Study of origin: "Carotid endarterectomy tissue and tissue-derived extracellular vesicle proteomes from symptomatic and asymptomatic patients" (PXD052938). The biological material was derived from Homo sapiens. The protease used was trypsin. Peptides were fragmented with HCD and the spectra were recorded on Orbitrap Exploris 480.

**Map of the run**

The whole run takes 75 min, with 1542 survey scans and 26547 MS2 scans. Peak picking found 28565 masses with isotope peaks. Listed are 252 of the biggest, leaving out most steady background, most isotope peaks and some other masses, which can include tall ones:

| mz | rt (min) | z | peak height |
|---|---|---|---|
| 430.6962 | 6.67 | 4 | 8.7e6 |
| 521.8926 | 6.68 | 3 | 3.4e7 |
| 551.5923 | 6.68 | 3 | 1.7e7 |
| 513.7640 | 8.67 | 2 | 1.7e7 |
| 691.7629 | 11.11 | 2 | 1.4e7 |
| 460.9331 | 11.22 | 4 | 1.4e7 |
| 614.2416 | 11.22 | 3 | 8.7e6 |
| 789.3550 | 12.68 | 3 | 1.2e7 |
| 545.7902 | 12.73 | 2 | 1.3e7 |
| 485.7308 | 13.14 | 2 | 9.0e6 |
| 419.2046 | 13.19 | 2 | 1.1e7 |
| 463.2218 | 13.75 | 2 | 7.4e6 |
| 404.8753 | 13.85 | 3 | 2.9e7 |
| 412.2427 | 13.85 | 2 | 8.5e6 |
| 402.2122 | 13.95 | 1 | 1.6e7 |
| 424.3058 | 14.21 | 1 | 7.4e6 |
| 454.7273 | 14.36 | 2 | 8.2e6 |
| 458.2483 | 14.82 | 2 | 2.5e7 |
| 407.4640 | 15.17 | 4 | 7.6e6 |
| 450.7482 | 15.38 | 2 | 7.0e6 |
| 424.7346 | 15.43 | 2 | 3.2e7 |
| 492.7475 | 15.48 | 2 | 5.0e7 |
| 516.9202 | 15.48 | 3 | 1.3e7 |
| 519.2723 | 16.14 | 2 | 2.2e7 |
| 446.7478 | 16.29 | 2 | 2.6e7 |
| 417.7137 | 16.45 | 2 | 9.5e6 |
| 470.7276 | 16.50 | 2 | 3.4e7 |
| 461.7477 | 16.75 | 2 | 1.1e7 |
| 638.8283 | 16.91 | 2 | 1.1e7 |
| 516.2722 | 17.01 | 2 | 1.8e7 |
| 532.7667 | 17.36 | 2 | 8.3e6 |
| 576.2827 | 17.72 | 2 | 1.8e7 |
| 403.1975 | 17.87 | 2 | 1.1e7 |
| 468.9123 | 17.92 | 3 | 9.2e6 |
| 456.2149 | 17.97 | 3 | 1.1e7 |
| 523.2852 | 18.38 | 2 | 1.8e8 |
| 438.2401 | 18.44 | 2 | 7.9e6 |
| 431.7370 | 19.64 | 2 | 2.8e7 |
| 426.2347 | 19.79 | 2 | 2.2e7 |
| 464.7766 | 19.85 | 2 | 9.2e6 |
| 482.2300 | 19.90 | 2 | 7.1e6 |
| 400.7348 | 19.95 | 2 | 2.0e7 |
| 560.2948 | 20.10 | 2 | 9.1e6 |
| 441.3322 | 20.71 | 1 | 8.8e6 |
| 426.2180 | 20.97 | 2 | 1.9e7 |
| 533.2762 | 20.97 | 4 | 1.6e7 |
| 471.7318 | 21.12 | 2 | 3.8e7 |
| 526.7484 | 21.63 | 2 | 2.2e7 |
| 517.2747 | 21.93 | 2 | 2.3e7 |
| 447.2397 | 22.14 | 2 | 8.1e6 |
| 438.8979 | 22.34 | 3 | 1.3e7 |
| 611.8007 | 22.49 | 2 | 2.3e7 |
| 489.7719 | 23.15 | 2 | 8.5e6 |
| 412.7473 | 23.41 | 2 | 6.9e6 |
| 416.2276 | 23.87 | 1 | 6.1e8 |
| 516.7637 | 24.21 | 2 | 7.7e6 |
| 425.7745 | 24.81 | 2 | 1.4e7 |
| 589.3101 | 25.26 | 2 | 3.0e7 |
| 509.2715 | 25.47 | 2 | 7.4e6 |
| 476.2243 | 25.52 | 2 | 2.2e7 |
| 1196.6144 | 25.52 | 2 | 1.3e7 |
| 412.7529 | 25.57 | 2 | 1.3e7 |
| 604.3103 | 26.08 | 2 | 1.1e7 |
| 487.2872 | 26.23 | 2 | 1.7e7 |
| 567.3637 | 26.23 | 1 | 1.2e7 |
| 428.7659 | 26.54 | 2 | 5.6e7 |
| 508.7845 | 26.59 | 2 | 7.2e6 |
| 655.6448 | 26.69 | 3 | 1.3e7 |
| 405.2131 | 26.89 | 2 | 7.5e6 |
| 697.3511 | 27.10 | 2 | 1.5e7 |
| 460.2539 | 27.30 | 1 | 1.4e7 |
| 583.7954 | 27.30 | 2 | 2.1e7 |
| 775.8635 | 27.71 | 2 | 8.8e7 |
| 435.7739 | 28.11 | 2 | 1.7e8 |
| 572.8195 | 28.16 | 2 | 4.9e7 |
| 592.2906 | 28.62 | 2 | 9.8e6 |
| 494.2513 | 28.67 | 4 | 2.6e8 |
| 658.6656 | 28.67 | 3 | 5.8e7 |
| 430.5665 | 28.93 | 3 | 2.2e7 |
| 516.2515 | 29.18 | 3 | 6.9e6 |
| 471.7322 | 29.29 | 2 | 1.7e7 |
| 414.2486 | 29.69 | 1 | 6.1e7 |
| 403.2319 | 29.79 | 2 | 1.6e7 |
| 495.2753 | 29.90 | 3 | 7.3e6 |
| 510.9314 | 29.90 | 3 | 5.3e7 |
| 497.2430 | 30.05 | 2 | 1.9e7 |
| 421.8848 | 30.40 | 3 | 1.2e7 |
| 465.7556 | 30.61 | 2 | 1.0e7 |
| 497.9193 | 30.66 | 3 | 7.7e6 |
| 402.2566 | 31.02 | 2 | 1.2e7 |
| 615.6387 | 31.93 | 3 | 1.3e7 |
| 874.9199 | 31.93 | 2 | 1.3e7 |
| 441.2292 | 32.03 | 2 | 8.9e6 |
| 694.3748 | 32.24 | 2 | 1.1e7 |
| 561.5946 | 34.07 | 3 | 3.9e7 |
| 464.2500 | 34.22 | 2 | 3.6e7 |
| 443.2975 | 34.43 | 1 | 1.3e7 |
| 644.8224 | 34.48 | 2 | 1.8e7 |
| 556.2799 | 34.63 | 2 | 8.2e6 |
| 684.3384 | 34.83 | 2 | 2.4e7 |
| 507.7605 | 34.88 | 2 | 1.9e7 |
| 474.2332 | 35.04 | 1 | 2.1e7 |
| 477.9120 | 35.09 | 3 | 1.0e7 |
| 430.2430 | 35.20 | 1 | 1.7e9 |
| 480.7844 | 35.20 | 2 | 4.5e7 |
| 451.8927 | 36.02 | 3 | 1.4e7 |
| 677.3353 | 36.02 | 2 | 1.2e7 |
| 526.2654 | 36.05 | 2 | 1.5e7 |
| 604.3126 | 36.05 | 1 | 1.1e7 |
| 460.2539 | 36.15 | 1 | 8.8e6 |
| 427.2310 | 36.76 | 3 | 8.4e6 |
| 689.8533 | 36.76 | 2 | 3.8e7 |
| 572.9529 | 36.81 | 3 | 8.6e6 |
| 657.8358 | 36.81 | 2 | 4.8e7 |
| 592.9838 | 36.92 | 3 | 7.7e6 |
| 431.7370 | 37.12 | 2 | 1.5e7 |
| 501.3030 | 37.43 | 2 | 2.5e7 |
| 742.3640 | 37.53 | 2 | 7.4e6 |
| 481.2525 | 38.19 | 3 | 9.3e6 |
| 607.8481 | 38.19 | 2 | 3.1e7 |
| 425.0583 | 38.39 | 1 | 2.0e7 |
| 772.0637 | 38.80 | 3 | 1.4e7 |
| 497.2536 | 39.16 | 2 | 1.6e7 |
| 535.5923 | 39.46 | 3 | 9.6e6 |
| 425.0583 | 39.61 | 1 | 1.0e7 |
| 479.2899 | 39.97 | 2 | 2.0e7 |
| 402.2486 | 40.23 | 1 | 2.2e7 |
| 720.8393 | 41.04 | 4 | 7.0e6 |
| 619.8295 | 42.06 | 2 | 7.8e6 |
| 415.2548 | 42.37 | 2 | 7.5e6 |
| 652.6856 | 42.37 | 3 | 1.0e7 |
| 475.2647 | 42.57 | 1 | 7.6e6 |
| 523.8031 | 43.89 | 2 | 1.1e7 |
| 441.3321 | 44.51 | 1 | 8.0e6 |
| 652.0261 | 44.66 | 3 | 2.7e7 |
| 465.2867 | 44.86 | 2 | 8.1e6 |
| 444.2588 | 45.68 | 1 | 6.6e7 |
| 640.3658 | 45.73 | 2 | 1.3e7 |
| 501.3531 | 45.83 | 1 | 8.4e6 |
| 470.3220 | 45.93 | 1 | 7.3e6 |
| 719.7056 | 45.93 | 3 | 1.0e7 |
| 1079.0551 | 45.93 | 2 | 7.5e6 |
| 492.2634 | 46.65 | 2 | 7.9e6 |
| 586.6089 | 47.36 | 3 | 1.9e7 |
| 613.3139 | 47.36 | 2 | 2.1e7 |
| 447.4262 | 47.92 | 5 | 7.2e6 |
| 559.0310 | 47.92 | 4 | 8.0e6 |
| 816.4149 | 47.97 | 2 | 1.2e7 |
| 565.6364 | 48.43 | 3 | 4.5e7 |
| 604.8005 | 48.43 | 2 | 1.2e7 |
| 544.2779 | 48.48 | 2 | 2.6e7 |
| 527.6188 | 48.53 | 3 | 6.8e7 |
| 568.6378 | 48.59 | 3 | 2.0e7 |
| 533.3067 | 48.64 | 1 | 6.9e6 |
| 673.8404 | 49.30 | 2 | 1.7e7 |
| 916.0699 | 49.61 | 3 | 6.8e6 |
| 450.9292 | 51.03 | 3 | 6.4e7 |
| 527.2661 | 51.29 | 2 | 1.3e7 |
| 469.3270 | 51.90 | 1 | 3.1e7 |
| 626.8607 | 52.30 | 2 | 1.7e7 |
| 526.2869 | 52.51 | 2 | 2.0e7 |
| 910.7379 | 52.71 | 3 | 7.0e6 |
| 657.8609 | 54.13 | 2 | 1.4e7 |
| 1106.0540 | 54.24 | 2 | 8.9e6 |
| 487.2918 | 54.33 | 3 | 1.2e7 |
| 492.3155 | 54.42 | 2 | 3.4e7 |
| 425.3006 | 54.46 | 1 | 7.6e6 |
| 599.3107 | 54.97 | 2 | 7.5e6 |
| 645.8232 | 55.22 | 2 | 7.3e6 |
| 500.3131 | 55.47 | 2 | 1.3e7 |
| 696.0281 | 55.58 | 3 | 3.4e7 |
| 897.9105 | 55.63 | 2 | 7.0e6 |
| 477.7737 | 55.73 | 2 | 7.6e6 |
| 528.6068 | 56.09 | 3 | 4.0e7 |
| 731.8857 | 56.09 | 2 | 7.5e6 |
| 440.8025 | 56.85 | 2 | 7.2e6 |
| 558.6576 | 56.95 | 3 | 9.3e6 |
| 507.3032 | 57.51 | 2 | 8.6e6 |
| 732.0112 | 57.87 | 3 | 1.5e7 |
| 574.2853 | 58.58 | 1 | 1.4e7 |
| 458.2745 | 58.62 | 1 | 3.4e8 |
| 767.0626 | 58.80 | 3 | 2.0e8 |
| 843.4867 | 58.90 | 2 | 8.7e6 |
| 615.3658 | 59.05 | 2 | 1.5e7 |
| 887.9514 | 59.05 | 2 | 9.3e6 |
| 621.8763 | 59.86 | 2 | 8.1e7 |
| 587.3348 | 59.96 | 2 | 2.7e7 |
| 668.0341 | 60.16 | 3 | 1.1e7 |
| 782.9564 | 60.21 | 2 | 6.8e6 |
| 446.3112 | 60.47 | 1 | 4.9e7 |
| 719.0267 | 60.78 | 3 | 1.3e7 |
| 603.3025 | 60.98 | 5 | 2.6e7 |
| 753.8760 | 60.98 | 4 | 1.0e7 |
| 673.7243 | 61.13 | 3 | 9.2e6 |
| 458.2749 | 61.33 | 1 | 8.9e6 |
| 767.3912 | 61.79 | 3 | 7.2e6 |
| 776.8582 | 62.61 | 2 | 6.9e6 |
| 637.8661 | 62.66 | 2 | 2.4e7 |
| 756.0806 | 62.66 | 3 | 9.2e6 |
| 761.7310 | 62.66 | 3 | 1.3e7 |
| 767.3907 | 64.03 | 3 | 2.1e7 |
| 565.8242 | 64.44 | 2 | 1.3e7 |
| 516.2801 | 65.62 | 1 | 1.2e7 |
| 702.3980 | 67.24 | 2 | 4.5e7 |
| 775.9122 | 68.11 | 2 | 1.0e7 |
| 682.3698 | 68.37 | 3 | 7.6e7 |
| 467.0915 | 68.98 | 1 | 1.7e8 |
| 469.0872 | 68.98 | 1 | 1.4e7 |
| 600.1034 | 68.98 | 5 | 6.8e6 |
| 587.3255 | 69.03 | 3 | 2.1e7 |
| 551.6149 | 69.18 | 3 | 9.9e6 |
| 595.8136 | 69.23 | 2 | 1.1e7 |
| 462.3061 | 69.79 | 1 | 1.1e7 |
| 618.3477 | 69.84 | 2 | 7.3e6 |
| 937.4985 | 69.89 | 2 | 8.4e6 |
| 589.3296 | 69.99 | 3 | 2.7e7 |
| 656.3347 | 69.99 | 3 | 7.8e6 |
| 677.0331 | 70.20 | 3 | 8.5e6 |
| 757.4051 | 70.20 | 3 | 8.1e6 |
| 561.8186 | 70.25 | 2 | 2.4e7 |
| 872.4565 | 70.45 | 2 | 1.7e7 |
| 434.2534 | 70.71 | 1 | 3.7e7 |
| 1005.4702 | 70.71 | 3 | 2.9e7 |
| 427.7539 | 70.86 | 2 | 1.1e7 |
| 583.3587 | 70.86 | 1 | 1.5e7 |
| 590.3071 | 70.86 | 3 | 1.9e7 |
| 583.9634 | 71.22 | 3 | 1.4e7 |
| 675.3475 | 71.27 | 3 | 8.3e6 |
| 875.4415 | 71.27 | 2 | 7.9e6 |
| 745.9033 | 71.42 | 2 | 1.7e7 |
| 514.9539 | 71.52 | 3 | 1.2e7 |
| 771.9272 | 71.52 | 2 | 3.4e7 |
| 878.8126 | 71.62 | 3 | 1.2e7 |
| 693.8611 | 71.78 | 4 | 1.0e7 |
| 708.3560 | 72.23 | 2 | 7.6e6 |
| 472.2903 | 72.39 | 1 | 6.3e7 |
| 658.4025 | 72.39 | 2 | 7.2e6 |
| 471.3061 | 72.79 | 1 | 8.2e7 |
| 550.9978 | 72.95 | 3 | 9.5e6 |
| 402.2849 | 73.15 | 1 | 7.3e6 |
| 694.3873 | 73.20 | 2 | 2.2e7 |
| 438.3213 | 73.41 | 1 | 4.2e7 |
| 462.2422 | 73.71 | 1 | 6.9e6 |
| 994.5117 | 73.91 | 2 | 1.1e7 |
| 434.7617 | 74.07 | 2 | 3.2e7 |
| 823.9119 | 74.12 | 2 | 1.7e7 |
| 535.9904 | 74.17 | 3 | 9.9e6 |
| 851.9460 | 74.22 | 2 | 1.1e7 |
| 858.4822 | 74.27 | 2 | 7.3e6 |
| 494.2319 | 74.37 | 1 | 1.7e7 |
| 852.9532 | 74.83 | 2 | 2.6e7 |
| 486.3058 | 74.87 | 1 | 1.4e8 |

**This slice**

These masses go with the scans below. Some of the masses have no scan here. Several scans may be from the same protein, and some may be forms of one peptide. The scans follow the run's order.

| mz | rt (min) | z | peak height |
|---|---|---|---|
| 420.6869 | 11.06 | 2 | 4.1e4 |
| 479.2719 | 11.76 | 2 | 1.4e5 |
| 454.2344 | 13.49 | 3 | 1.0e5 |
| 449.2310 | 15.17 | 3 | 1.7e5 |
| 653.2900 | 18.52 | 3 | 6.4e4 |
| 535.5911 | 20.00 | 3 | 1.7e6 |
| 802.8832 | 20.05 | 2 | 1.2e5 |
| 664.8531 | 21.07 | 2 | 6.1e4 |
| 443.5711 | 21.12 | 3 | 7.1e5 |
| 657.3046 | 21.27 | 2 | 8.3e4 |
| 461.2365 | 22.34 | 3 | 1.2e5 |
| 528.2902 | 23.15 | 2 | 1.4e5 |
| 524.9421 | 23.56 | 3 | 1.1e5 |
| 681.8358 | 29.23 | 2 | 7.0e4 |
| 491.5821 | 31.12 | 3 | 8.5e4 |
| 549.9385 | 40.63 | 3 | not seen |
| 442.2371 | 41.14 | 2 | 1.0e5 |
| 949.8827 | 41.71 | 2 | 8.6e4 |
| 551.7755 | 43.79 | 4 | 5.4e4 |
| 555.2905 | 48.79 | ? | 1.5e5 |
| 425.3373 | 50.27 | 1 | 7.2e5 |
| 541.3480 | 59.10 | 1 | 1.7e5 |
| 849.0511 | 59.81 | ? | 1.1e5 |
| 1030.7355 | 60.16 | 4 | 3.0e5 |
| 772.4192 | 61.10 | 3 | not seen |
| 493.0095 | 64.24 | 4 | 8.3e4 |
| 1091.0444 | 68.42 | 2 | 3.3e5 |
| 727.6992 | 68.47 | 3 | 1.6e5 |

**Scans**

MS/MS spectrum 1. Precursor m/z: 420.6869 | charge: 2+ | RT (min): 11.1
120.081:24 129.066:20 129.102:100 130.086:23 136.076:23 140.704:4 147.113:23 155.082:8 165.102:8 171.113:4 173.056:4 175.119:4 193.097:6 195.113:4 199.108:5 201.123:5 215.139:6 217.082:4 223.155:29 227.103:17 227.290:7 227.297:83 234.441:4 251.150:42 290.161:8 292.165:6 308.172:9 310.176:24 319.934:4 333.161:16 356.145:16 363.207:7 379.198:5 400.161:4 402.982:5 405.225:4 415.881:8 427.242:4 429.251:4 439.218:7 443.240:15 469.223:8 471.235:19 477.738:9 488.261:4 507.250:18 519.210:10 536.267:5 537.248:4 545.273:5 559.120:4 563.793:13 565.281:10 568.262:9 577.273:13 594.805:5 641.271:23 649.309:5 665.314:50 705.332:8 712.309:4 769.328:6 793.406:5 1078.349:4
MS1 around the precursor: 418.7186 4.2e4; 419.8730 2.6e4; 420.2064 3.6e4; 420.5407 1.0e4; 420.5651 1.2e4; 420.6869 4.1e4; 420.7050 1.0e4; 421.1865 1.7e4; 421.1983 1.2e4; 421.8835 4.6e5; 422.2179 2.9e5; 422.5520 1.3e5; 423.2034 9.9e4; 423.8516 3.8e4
Annotation:
175.119 y1 +R
469.223 y3 +FM[+15.9949]
641.271 y5 +GD
712.309 y6 +A
769.328 y7 +G
129.066 b2 +AG
405.225 y3-CH4SO
577.273 y5-CH4SO
705.332 y7-CH4SO
120.081 imm(F)
Sequence: AGAGDFM[+15.9949]R - high
From: Peptidyl-prolyl cis-trans isomerase FKBP10 (FKBP10, Q96AY3)

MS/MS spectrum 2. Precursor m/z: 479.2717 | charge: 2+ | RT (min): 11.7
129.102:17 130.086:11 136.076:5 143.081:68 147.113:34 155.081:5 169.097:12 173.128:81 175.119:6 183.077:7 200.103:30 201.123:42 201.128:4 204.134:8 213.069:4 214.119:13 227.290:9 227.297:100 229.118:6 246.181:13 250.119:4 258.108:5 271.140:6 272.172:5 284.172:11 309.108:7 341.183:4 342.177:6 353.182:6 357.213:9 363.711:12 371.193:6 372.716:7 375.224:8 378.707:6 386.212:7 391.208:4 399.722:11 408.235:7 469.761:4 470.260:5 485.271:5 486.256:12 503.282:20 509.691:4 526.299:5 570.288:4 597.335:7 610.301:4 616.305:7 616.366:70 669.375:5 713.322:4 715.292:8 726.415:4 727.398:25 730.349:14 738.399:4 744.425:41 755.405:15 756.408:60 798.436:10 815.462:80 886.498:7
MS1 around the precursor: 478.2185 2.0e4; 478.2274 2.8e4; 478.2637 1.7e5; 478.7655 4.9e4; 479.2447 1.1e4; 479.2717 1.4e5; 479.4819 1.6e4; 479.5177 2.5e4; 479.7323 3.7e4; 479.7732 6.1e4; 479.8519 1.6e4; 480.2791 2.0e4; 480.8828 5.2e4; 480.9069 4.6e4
Annotation:
147.113 y1 +K
246.181 y2 +V
375.224 y3 +E
503.282 y4 +Q
616.366 y5 +I
744.425 y6 +Q
372.716 y6^2+
815.462 y7 +A
408.235 y7^2+
886.498 y8 +A
143.081 b2 +AA
214.119 b3 +A
342.177 b4 +Q
129.102 y1-H2O
130.086 y1-NH3
357.213 y3-H2O
485.271 y4-H2O
486.256 y4-NH3
726.415 y6-H2O
727.398 y6-NH3
363.711 y6-H2O^2+
798.436 y7-NH3
399.722 y7-NH3^2+
200.103 int AQ
201.123 int EV-CO
229.118 int EV
258.108 int QE
271.140 int AAQ
353.182 int IQE-H2O
371.193 int IQE
470.260 int IQEV
Sequence: AAAQIQEVK - very high
From: Band 3 anion transport protein (SLC4A1, P02730)

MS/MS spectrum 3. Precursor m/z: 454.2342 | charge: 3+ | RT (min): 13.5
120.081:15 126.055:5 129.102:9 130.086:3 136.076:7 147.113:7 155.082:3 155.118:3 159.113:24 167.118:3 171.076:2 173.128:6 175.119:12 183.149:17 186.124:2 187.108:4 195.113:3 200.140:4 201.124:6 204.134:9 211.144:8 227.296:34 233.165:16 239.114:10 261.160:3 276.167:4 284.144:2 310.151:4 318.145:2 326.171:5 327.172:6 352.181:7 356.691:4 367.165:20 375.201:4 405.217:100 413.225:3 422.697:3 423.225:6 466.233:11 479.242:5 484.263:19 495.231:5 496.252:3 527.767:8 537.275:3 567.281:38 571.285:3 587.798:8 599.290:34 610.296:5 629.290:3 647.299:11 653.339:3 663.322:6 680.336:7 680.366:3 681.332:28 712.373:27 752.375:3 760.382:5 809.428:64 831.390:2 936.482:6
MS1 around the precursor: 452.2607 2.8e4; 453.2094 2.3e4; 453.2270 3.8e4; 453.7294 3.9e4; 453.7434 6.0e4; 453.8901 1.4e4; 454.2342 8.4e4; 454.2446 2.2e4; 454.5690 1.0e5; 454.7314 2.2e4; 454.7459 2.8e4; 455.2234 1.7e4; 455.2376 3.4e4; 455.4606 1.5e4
Annotation:
147.113 y1 +K
204.134 y2 +G
367.165 y3 +M[+31.9898]
466.233 y4 +V
567.281 y5 +T
284.144 y5^2+
680.366 y6 +L
936.482 y9 +ANA
537.275 y10^2+ +H
587.798 y11^2+ +T
187.108 b2 +SV
496.252 b5 +THA
610.296 b6 +N
681.332 b7 +A
129.102 y1-H2O
130.086 y1-NH3
186.124 y2-H2O
663.322 b7-H2O
159.113 a2
653.339 a7
310.151 int THA
Sequence: SVTHANALTVM[+31.9898]GK - high
From: Band 3 anion transport protein (SLC4A1, P02730)

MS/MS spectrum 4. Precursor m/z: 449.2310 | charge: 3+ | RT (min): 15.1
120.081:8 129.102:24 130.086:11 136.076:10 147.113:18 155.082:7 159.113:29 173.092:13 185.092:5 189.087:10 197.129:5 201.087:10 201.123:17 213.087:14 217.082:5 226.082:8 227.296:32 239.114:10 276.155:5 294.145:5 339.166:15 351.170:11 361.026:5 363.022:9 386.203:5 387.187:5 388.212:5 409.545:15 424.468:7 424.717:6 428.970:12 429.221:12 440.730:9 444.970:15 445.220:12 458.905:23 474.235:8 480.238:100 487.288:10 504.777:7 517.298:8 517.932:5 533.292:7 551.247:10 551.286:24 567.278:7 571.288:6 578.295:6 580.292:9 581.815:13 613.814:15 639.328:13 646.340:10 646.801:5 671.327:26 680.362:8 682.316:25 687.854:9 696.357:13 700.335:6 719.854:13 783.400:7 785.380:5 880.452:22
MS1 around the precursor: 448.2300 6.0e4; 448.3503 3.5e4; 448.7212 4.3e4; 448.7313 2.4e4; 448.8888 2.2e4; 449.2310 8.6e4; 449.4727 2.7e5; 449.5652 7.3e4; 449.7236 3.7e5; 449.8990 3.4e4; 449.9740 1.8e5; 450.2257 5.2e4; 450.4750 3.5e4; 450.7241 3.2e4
Annotation:
147.113 y1 +K
351.170 y3 +M[+15.9949]G
551.286 y5 +TV
580.292 y11^2+
682.316 b7
129.102 y1-H2O
130.086 y1-NH3
487.288 y5-CH4SO
571.288 y11-H2O^2+
159.113 a2
Sequence: SVTHAN[+0.9840]ALTVM[+15.9949]GK - moderate
From: Band 3 anion transport protein (SLC4A1, P02730), if the peptide is right

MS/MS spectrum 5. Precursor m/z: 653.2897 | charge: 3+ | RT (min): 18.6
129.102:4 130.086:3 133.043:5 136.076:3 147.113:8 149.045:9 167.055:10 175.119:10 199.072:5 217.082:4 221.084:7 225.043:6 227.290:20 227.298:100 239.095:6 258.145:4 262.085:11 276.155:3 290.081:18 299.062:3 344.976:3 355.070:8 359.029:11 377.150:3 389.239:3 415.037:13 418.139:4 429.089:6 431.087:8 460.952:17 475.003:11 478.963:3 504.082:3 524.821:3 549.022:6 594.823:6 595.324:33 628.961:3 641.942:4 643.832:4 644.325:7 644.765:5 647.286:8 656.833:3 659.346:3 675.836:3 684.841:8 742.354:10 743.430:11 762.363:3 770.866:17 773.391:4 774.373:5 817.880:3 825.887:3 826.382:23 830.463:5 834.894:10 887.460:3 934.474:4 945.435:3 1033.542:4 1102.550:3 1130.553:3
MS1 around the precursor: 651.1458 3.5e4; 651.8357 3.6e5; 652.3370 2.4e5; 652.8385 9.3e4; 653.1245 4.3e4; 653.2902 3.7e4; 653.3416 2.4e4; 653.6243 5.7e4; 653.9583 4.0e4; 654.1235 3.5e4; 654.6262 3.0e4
Annotation:
147.113 y1 +K
276.155 y2 +E
389.239 y3 +L
743.430 y7
830.463 y8 +S
684.841 y14^2+
742.354 y15^2+ +D
770.866 y16^2+ +G
834.894 y17^2+ +Q
290.081 b2 +C[+57.0215]E
418.139 b3 +Q
129.102 y1-H2O
130.086 y1-NH3
258.145 y2-H2O
675.836 y14-H2O^2+
825.887 y17-H2O^2+
826.382 y17-NH3^2+
133.043 a1
262.085 a2
647.286 p-H2O^3+
Sequence: C[+57.0215]EQGDGGTEGHSPSGILEK - very high
From: Band 3 anion transport protein (SLC4A1, P02730)

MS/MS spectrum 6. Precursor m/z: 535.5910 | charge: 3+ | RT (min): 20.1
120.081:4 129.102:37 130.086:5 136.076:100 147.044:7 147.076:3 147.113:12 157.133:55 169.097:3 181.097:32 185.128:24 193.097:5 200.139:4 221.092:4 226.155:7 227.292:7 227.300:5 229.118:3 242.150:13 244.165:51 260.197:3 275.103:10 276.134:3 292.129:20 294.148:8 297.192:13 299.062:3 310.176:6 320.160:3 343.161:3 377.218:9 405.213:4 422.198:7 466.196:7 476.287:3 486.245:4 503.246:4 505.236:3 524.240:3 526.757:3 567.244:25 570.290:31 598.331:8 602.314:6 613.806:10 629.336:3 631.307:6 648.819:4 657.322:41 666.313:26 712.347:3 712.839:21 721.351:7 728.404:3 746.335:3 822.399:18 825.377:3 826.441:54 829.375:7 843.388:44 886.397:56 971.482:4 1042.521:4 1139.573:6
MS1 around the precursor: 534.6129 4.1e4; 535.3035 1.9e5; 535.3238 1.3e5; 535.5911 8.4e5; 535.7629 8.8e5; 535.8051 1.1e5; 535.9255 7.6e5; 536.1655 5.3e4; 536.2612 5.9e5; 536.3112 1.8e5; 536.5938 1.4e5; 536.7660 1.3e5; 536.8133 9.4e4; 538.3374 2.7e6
Annotation:
147.113 y1 +K
310.176 y2 +Y
631.307 y5 +SSF
746.335 y6 +D
843.388 y7 +P
422.198 y7^2+
971.482 y8 +K
486.245 y8^2+
1042.521 y9 +A
1139.573 y10 +P
570.290 y10^2+
613.806 y11^2+ +S
657.322 y12^2+ +S
721.351 y13^2+ +Q
292.129 b2 +YQ
466.196 b4 +SS
129.102 y1-H2O
130.086 y1-NH3
147.076 y2-NH3^2+
825.377 y7-H2O
712.347 y13-H2O^2+
712.839 y13-NH3^2+
275.103 b2-NH3
169.097 int PA
200.139 int AK
226.155 int KP
297.192 int PAK
343.161 int SSPA
120.081 imm(F)
136.076 imm(Y)
Sequence: YQSSPAKPDSSFYK - very high
From: Band 3 anion transport protein (SLC4A1, P02730)
Another precursor seems to contribute: ALGYVTGDM[+15.9949]K [z=2] - b2 185.128, b3 242.150, y2 294.148, b4 405.213, y5 567.244, y6 666.313, y7 829.375, y8 886.397

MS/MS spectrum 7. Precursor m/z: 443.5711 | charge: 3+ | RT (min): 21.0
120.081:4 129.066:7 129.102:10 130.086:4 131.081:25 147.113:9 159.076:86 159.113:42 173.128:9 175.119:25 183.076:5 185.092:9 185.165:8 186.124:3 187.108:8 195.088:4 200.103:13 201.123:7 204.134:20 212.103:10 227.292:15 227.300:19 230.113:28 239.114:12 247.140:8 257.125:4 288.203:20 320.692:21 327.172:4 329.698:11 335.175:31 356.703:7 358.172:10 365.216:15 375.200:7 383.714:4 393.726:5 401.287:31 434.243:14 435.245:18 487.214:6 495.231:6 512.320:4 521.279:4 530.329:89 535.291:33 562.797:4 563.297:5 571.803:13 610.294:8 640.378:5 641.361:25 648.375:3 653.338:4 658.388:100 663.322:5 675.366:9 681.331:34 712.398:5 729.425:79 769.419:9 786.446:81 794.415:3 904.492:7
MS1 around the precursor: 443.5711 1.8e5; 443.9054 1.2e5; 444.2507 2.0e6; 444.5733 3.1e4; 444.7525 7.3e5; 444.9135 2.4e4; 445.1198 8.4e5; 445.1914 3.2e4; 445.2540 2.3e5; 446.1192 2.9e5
Against scan 3, this peptide measures about 31.99 Da lighter. The peaks in common include scan 3's b2, b6, b7, y1 and y2. Moved by the same mass: that scan's y3 to 335.175, y4 to 434.243, y5 to 535.291, y6 to 648.375, y9 to 904.492.
Annotation:
147.113 y1 +K
204.134 y2 +G
335.175 y3 +M
434.243 y4 +V
535.291 y5 +T
648.375 y6 +L
904.492 y9 +ANA
521.279 y10^2+ +H
571.803 y11^2+ +T
187.108 b2 +SV
610.294 b6
681.331 b7 +A
794.415 b8 +L
129.102 y1-H2O
130.086 y1-NH3
186.124 y2-H2O
562.797 y11-H2O^2+
663.322 b7-H2O
159.113 a2
653.338 a7
257.125 int ANA
563.297 y11-H2O^2+ isotope
Sequence: SVTHANALTVMGK - very high
From: Band 3 anion transport protein (SLC4A1, P02730)
Another precursor seems to contribute: TGAQELLR [z=2] - b2 159.076, y1 175.119, b3 230.113, y2 288.203, b4 358.172, y3 401.287, b5 487.214, y4 530.329, y5 658.388, y6 729.425, y7 786.446

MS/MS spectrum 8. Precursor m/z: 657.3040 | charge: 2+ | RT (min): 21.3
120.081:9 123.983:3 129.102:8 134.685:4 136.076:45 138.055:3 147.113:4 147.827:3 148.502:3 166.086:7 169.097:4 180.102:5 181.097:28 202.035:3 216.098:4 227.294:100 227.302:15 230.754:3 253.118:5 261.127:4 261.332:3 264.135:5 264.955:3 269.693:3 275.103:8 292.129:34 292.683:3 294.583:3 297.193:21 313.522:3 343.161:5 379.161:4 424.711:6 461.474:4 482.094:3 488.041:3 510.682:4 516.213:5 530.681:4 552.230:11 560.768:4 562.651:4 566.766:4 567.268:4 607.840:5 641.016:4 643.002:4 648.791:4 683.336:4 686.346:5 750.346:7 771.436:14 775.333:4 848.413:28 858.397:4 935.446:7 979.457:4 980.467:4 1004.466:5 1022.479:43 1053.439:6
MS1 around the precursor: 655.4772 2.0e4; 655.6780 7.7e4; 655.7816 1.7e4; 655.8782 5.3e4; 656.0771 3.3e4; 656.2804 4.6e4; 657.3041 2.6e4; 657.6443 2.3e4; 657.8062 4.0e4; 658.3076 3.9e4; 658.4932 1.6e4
Relative to scan 6, the neutral mass is about 291.16 Da lighter. Shared peaks include that scan's b2. Moved by the same mass, divided by the ion's charge: scan 6's y7 to 552.230 (y5 here), y10 to 848.413 (y8 here), y10^2+ to 424.711 (y8^2+ here).
Annotation:
166.086 y1 +F
253.118 y2 +S
552.230 y5 +PDS
848.413 y8 +PAK
424.711 y8^2+
935.446 y9 +S
1022.479 y10 +S
292.129 b2 +YQ
379.161 b3 +S
1004.466 y10-H2O
566.766 y11-H2O^2+
275.103 b2-NH3
264.135 a2
648.791 p-NH3^2+
169.097 int PA
216.098 int QS
297.193 int PAK
343.161 int SSPA
120.081 imm(F)
136.076 imm(Y)
567.268 y11-H2O^2+ isotope
Sequence: YQSSPAKPDSSF - very high
From: Band 3 anion transport protein (SLC4A1, P02730)

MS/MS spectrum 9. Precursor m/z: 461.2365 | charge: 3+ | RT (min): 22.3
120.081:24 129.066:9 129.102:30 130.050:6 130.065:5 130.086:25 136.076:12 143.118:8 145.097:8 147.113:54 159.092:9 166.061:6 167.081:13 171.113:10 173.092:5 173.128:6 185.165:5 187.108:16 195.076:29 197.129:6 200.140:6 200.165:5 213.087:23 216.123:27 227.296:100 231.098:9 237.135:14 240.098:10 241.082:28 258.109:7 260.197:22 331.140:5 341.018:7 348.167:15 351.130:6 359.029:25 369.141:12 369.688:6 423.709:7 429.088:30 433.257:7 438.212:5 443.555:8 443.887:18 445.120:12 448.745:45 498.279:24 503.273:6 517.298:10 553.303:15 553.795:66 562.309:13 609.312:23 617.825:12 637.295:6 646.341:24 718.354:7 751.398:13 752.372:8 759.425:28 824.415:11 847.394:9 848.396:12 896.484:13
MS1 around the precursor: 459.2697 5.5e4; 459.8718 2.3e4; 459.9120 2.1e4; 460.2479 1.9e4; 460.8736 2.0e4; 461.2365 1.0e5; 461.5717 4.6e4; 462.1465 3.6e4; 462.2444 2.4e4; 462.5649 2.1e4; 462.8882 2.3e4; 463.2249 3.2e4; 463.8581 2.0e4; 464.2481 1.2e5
Annotation:
147.113 y1 +K
260.197 y2 +I
517.298 y4 +QE
646.341 y5 +E
759.425 y6 +L
896.484 y7 +H
448.745 y7^2+
498.279 y8^2+ +V
562.309 y9^2+ +Q
129.102 y1-H2O
130.086 y1-NH3
553.303 y9-H2O^2+
553.795 y9-NH3^2+
617.825 y10-H2O^2+
241.082 b2-H2O
369.141 b3-H2O
718.354 b6-H2O
847.394 b7-H2O
231.098 a2
Sequence: EEQVHLEQEIK - very high
From: Macrophage scavenger receptor types I and II (MSR1, P21757)

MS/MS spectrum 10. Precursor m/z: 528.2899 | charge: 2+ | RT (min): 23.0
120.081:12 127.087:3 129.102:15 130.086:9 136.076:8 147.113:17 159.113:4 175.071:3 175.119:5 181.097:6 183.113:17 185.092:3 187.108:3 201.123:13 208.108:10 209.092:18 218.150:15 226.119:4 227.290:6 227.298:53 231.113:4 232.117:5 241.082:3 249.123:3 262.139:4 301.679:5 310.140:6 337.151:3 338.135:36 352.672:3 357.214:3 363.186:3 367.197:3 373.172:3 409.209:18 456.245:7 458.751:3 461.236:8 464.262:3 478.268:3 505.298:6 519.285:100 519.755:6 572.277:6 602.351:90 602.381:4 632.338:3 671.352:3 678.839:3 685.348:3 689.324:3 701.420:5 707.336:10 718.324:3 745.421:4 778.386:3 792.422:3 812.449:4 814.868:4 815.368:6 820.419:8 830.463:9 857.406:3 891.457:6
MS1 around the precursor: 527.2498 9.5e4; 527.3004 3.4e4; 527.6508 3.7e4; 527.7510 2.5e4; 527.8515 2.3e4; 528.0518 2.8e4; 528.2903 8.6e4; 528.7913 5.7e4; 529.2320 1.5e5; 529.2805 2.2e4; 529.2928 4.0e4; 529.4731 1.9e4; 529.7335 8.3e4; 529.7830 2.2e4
Annotation:
147.113 y1 +K
218.150 y2 +A
505.298 y5 +SSL
602.351 y6 +P
301.679 y6^2+
701.420 y7 +V
830.463 y8 +E
464.262 y9^2+ +P
226.119 b2 +QP
129.102 y1-H2O
130.086 y1-NH3
201.123 y2-NH3
812.449 y8-H2O
208.108 b2-H2O
209.092 b2-NH3
337.151 b3-H2O
338.135 b3-NH3
707.336 b7-H2O
820.419 b8-H2O
891.457 b9-H2O
519.285 p-H2O^2+
175.071 int SS
185.092 int PS
456.245 int PSSLA
Sequence: QPEVPSSLAK - very high
From: Protein Niban 1 (NIBAN1, Q9BZQ8)

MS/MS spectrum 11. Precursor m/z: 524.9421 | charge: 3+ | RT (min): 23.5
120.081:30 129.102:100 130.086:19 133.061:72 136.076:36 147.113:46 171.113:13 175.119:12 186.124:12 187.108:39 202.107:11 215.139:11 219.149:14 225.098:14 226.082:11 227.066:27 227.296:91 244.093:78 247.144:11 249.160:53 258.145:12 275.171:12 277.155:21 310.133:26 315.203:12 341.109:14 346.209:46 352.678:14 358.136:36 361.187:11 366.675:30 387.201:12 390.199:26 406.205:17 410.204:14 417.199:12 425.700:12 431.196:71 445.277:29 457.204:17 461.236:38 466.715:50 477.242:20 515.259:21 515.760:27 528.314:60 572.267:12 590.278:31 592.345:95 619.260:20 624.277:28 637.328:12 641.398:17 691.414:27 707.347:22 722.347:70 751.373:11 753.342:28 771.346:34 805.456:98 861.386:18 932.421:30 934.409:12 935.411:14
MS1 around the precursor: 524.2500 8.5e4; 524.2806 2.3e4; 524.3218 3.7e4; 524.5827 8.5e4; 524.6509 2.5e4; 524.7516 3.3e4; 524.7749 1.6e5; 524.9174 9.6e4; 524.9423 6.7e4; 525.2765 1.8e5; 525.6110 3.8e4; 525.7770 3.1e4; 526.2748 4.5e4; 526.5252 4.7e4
Annotation:
187.108 y2 +PA
315.203 y3 +K
528.314 y6 +GGV
641.398 y7 +L
225.098 b2 +HS
619.260 b6
310.133 b6^2+
366.675 b7^2+ +L
861.386 b8 +E
431.196 b8^2+
932.421 b9 +A
466.715 b9^2+
Sequence: HSHAGELEALGGVKPA - very high
From: Band 3 anion transport protein (SLC4A1, P02730)

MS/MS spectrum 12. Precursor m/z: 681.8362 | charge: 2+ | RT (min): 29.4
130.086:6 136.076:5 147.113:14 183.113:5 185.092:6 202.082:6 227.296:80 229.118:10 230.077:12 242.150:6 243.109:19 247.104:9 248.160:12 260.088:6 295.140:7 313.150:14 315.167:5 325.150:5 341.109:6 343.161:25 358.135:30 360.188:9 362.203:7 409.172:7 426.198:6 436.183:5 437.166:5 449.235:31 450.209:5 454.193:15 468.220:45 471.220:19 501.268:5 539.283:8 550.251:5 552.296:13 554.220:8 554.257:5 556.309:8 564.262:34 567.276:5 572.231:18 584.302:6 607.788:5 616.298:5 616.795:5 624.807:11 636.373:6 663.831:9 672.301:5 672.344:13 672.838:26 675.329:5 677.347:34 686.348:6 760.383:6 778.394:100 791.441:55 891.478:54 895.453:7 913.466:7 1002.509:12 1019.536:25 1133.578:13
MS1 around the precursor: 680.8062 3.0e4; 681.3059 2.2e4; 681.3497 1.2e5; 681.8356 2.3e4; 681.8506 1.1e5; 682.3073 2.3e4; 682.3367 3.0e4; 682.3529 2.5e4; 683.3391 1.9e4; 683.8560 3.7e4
Annotation:
243.109 y2 +HS
468.220 y4 +PQ
791.441 y7 +PLL
552.296 y10^2+ +PSQ
260.088 b3 +SGD
572.231 b6 +PSQ
895.453 b9 +PLL
450.209 y4-H2O
554.220 b6-H2O
672.838 p-H2O^2+
295.140 int PSQ-H2O
313.150 int PSQ
636.373 int PSQPLL
Sequence: SGDPSQPLLPQHS - moderate
From: Band 3 anion transport protein (SLC4A1, P02730), if the peptide is right

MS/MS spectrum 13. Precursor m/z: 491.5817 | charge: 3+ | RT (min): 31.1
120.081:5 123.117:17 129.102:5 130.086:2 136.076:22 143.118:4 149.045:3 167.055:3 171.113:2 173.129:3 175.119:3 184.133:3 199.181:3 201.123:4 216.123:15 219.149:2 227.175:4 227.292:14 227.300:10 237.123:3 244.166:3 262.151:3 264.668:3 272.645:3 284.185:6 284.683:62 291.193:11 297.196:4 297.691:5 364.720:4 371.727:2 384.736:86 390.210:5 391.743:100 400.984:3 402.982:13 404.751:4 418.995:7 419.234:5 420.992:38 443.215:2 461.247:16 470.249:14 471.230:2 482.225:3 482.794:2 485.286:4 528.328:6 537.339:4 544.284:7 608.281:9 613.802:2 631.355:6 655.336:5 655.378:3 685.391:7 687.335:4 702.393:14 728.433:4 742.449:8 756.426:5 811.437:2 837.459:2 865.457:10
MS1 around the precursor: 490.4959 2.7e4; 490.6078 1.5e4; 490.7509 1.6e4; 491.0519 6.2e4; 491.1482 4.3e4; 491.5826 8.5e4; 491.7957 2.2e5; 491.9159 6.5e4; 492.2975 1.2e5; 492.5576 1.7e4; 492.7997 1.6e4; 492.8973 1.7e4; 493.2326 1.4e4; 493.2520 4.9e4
Annotation:
175.119 y1 +R
262.151 y2 +S
390.210 y3 +Q
461.247 y4 +A
608.281 y5 +M[+15.9949]
613.802 y10^2+
687.335 y11^2+ +F
631.355 b5
702.393 b6 +A
865.457 b7 +Y
544.284 y5-CH4SO
655.336 y11-CH4SO^2+
219.149 a2
837.459 a7
470.249 p-CH4SO^3+
120.081 imm(F)
136.076 imm(Y)
Sequence: VFRIDAYM[+15.9949]AQSR - very high
From: Band 3 anion transport protein (SLC4A1, P02730)

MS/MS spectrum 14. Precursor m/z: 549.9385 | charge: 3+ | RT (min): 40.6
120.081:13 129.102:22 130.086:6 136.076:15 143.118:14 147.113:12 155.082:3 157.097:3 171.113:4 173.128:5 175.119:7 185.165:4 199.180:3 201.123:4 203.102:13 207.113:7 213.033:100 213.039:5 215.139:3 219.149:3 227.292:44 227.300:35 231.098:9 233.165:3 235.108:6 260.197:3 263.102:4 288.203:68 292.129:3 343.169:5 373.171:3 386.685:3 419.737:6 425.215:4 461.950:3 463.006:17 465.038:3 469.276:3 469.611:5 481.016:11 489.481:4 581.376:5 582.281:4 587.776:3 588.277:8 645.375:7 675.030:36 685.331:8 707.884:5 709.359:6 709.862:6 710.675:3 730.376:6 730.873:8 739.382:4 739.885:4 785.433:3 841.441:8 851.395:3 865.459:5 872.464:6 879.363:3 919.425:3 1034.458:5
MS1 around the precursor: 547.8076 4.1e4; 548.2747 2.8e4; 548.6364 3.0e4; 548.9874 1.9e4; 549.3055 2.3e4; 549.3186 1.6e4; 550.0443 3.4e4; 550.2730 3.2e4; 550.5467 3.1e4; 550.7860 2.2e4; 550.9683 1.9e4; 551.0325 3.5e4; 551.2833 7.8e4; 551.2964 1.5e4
Annotation:
175.119 y1 +R
425.215 y3 +YS
588.277 y4 +Y
685.331 y5 +P
343.169 y5^2+
386.685 y6^2+ +S
919.425 y7 +F
1034.458 y8 +N[+0.9840]
709.359 y12^2+
231.098 b2 +TE
373.171 b4 +AA
203.102 a2
120.081 imm(F)
136.076 imm(Y)
709.862 y12^2+ isotope
Sequence: TEAAIKN[+0.9840]FSPYYSR - moderate
From: Protein Niban 1 (NIBAN1, Q9BZQ8), if the peptide is right

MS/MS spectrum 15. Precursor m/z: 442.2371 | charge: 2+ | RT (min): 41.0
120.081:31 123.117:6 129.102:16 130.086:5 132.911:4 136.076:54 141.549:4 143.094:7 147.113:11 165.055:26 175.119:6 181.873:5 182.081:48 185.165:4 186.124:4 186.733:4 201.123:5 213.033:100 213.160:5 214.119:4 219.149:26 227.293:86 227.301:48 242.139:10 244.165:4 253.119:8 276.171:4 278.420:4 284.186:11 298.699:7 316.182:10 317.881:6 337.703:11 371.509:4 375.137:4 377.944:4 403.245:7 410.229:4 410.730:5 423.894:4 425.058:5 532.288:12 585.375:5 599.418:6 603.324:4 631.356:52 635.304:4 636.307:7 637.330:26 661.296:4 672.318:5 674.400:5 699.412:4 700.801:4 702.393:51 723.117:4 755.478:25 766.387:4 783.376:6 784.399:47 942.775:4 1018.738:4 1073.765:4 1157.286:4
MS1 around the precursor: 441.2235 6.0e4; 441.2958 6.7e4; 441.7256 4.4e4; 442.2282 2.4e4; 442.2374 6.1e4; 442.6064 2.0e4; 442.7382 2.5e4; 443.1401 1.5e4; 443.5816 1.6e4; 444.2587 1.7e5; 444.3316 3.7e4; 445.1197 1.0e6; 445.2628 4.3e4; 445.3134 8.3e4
Annotation:
182.081 y1 +Y
253.119 y2 +A
637.330 y5 +RID
784.399 y6 +F
403.245 b3 +VFR
631.356 b5 +ID
316.182 b5^2+
702.393 b6 +A
766.387 y6-H2O
219.149 a2
674.400 a6
532.288 int FRID
120.081 imm(F)
136.076 imm(Y)
Sequence: VFRIDAY - high
From: Band 3 anion transport protein (SLC4A1, P02730)

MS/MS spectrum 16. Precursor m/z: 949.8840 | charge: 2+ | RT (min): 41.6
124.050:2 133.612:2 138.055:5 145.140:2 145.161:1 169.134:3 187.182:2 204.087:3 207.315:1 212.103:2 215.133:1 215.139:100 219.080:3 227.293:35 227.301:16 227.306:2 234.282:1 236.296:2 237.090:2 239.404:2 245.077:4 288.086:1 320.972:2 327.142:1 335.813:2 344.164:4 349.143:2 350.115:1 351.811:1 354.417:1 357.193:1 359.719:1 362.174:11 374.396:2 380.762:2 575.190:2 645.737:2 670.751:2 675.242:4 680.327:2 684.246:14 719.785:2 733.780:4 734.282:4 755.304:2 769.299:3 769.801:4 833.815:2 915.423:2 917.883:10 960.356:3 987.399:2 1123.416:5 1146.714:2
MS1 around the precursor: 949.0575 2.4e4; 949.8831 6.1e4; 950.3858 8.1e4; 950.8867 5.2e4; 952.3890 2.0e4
Annotation:
215.139 y2 +PV
362.174 y3 +M[+15.9949]
245.077 b2 +DE
960.356 b8
1123.416 b9 +Y
684.246 b11^2+ +DE
733.780 b12^2+ +V
769.299 b13^2+ +A
344.164 y3-H2O
675.242 b11-H2O^2+
833.815 b14-H2O^2+
917.883 p-CH4SO^2+
219.080 int AM[+15.9949]
734.282 b12^2+ isotope
769.801 b13^2+ isotope
Sequence: DEEEGRDEYDEVAM[+15.9949]PV - high
From: Band 3 anion transport protein (SLC4A1, P02730)

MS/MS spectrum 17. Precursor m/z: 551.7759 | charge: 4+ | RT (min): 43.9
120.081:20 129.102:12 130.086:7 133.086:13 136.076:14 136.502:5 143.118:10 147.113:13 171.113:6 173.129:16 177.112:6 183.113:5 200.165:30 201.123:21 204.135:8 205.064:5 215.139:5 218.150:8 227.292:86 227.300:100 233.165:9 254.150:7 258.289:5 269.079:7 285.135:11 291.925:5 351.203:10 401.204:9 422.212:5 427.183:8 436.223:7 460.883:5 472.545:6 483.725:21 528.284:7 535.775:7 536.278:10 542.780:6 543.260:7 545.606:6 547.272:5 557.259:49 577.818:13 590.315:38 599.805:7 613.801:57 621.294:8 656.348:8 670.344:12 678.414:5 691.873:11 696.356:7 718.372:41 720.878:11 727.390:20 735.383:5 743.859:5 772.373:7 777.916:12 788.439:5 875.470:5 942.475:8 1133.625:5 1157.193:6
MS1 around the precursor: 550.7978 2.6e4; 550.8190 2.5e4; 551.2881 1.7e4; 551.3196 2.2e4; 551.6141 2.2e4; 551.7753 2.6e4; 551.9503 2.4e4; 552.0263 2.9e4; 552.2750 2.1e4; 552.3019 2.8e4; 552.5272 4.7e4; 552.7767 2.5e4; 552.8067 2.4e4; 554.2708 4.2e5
Annotation:
147.113 y1 +K
218.150 y2 +A
590.315 y6
718.372 y8 +GA
285.135 b2 +FH
427.183 b7^2+
483.725 b8^2+ +I
557.259 b9^2+ +F
613.801 b10^2+ +I
670.344 b11^2+ +I
743.859 b12^2+ +M[+15.9949]
772.373 b13^2+ +G
129.102 y1-H2O
130.086 y1-NH3
201.123 y2-NH3
535.775 p-CH4SO^4+
547.272 p-H2O^4+
120.081 imm(F)
Sequence: FHQSDTHIFIIM[+15.9949]GASGDLAK - very high
From: Glucose-6-phosphate 1-dehydrogenase (G6PD, P11413)

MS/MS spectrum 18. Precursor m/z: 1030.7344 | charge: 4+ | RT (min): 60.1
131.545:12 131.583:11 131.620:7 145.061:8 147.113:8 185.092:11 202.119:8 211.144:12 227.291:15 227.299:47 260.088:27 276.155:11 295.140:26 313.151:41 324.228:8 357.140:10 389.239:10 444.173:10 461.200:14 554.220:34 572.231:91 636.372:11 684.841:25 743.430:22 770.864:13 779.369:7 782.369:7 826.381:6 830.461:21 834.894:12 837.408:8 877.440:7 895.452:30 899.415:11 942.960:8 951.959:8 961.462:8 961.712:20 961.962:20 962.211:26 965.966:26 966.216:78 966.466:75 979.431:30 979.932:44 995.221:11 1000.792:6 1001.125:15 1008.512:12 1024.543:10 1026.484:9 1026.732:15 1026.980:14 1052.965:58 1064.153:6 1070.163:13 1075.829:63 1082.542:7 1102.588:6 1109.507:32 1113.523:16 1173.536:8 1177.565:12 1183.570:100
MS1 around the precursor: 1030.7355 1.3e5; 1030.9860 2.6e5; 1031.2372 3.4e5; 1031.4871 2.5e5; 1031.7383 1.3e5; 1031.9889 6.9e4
Relative to scan 5, the neutral mass is about 2162.06 Da heavier. Shared peaks include scan 5's y1, y2, y3, y7, y8, y14^2+, y16^2+ and y17^2+.
Annotation:
147.113 y1 +K
276.155 y2 +E
389.239 y3 +L
743.430 y7
830.461 y8 +S
1024.543 y10 +GH
684.841 y14^2+
770.864 y16^2+ +GD
834.894 y17^2+ +Q
899.415 y18^2+ +E
979.431 y19^2+ +C[+57.0215]
1052.965 y20^2+ +F
1109.507 y21^2+ +L
1173.536 y22^2+ +Q
1000.792 y28^3+
1075.829 y30^3+ +PQ
1113.523 y31^3+ +L
1183.570 y33^3+ +PL
965.966 y36^4+ +PSQ
145.061 b2 +SG
260.088 b3 +D
357.140 b4 +P
444.173 b5 +S
572.231 b6 +Q
782.369 b8 +PL
895.452 b9 +L
837.408 b16^2+
951.959 b18^2+ +TQ
1008.512 b19^2+ +L
826.381 y17-NH3^2+
554.220 b6-H2O
877.440 b9-H2O
942.960 b18-H2O^2+
1026.484 p-NH3^4+
185.092 int PS
211.144 int PL
295.140 int PSQ-H2O
313.151 int PSQ
324.228 int PLL
636.372 int PSQPLL
966.216 y36^4+ isotope
966.466 y36^4+ 2nd isotope
979.932 y19^2+ isotope
1001.125 y28^3+ isotope
1026.732 p-NH3^4+ isotope
1026.980 p-NH3^4+ 2nd isotope
Sequence: SGDPSQPLLPQHSSLETQLFC[+57.0215]EQGDGGTEGHSPSGILEK - very high
From: Band 3 anion transport protein (SLC4A1, P02730)

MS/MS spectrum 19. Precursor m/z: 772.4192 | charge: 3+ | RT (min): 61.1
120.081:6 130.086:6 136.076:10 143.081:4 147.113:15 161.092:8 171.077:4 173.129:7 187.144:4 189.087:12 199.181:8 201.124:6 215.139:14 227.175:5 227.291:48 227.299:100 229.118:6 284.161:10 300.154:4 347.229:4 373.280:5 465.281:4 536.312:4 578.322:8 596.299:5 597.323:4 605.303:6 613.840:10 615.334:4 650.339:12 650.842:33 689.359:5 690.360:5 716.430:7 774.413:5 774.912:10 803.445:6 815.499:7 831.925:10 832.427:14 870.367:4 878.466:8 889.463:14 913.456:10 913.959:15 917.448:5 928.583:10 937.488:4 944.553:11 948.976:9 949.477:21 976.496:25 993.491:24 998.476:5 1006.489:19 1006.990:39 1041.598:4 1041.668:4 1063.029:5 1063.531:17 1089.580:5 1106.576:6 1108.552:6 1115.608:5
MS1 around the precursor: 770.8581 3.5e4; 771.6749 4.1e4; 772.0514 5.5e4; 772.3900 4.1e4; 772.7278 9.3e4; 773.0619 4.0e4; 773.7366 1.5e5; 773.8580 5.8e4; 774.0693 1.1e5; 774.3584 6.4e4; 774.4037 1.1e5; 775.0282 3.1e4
Annotation:
147.113 y1 +K
347.229 y3 +TV
889.463 y8
976.496 y9 +S
1089.580 y10 +L
1041.598 b9
578.322 b10^2+ +N
613.840 b11^2+ +A
130.086 y1-NH3
Sequence: IRLISLTDENALSGNEELTVK - high
From: Endoplasmin (HSP90B1, P14625)

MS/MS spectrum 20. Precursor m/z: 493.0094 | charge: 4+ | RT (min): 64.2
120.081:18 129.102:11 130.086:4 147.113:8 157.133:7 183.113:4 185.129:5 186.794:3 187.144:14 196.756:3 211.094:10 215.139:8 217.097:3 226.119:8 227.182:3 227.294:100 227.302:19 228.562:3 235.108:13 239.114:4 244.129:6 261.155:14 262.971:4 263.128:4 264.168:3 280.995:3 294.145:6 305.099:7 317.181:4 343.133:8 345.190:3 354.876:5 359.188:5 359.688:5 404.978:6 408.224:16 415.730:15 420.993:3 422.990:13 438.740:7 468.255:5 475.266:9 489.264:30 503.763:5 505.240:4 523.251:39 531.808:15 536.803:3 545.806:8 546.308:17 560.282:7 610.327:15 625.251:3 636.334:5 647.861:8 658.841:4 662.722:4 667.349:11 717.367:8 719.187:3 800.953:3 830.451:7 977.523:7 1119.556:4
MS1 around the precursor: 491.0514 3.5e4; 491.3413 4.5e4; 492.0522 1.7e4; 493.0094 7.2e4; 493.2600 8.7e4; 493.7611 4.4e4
Annotation:
147.113 y1 +K
261.155 y2 +N
408.224 y3 +F
523.251 y4 +D
636.334 y5 +I
215.139 b2 +TI
717.367 b6
359.188 b6^2+
830.451 b7 +L
415.730 b7^2+
977.523 b8 +F
489.264 b8^2+
545.806 b9^2+ +I
610.327 b10^2+ +E
667.349 b11^2+ +N
129.102 y1-H2O
130.086 y1-NH3
244.129 y2-NH3
505.240 y4-H2O
536.803 b9-H2O^2+
658.841 b11-NH3^2+
187.144 a2
120.081 imm(F)
Sequence: TIHDLHLFIENIDFNK - very high
From: Apolipoprotein B-100 (APOB, P04114)

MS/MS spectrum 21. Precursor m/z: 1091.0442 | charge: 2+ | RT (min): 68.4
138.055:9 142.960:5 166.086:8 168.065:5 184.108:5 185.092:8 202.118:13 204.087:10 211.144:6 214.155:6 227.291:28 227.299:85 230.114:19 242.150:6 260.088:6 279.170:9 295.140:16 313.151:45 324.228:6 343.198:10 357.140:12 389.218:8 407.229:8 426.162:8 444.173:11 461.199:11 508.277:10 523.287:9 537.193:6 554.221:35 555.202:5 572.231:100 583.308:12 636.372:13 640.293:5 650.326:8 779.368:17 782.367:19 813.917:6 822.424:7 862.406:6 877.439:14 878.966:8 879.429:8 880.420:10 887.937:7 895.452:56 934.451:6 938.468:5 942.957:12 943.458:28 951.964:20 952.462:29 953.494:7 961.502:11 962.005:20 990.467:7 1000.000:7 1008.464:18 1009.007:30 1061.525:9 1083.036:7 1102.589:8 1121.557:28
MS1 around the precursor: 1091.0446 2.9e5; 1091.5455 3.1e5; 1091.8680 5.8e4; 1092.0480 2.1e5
Against scan 18, this peptide measures about 1938.83 Da lighter. Recurring here: that scan's b3, b4, b5, b6, b8, b9 and b18^2+.
Annotation:
166.086 y1 +F
279.170 y2 +L
407.229 y3 +Q
508.277 y4 +T
1061.525 y9
961.502 y17^2+
260.088 b3 +SGD
357.140 b4 +P
444.173 b5 +S
572.231 b6 +Q
782.367 b8 +PL
895.452 b9 +L
887.937 b17^2+
951.964 b18^2+ +Q
389.218 y3-H2O
426.162 b5-H2O
554.221 b6-H2O
555.202 b6-NH3
877.439 b9-H2O
879.429 b17-NH3^2+
942.957 b18-H2O^2+
943.458 b18-NH3^2+
1000.000 b19-NH3^2+
185.092 int PS
202.118 int TQ-CO
211.144 int PL
214.155 int QL-CO
230.114 int TQ
242.150 int QL
295.140 int PSQ-H2O
313.151 int PSQ
324.228 int PLL
343.198 int TQL
523.287 int PSQPL
636.372 int PSQPLL
650.326 int PQHSSL
952.462 b18^2+ isotope
962.005 y17^2+ isotope
Sequence: SGDPSQPLLPQHSSLETQLF - very high
From: Band 3 anion transport protein (SLC4A1, P02730)

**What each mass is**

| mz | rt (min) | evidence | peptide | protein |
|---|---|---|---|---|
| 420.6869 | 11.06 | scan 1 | AGAGDFM[+15.9949]R | FKBP10 |
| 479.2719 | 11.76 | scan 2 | AAAQIQEVK | SLC4A1 |
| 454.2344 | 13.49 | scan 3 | SVTHANALTVM[+31.9898]GK | SLC4A1 |
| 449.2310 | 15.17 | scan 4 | SVTHAN[+0.9840]ALTVM[+15.9949]GK (uncertain) | SLC4A1, if the peptide is right |
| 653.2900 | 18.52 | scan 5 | C[+57.0215]EQGDGGTEGHSPSGILEK | SLC4A1 |
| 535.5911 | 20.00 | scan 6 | YQSSPAKPDSSFYK | SLC4A1 |
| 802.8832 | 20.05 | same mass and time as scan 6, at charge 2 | YQSSPAKPDSSFYK | SLC4A1 |
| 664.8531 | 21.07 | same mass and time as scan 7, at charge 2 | SVTHANALTVMGK | SLC4A1 |
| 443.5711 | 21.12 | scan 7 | SVTHANALTVMGK | SLC4A1 |
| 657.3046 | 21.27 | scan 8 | YQSSPAKPDSSF | SLC4A1 |
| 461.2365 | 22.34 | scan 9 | EEQVHLEQEIK | MSR1 |
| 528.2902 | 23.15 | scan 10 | QPEVPSSLAK | NIBAN1 |
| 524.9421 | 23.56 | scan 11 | HSHAGELEALGGVKPA | SLC4A1 |
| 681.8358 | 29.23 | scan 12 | SGDPSQPLLPQHS (uncertain) | SLC4A1, if the peptide is right |
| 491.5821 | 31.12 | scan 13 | VFRIDAYM[+15.9949]AQSR | SLC4A1 |
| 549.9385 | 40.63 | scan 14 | TEAAIKN[+0.9840]FSPYYSR (uncertain) | NIBAN1, if the peptide is right |
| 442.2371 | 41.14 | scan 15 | VFRIDAY | SLC4A1 |
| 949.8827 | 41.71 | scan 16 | DEEEGRDEYDEVAM[+15.9949]PV | SLC4A1 |
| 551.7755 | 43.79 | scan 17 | FHQSDTHIFIIM[+15.9949]GASGDLAK | G6PD |
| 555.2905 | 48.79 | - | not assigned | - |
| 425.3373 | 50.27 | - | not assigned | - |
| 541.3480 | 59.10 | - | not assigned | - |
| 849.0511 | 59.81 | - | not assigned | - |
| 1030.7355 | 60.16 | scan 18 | SGDPSQPLLPQHSSLETQLFC[+57.0215]EQGDGGTEGHSPSGILEK | SLC4A1 |
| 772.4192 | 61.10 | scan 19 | IRLISLTDENALSGNEELTVK | HSP90B1 |
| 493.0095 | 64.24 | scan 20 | TIHDLHLFIENIDFNK | APOB |
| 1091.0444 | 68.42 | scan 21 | SGDPSQPLLPQHSSLETQLF | SLC4A1 |
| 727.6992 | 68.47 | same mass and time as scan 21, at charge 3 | SGDPSQPLLPQHSSLETQLF | SLC4A1 |

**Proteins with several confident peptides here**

- Scans 2, 3, 5, 6, 7, 8, 11, 13, 15, 16, 18 and 21: 11 peptides of Band 3 anion transport protein (SLC4A1, P02730). These scans cover residues 161-176, 181-219, 293-304, 347-360, 731-743, 749-757 and 896-911 of its 911 residues. Scans 4 and 12 may belong here too.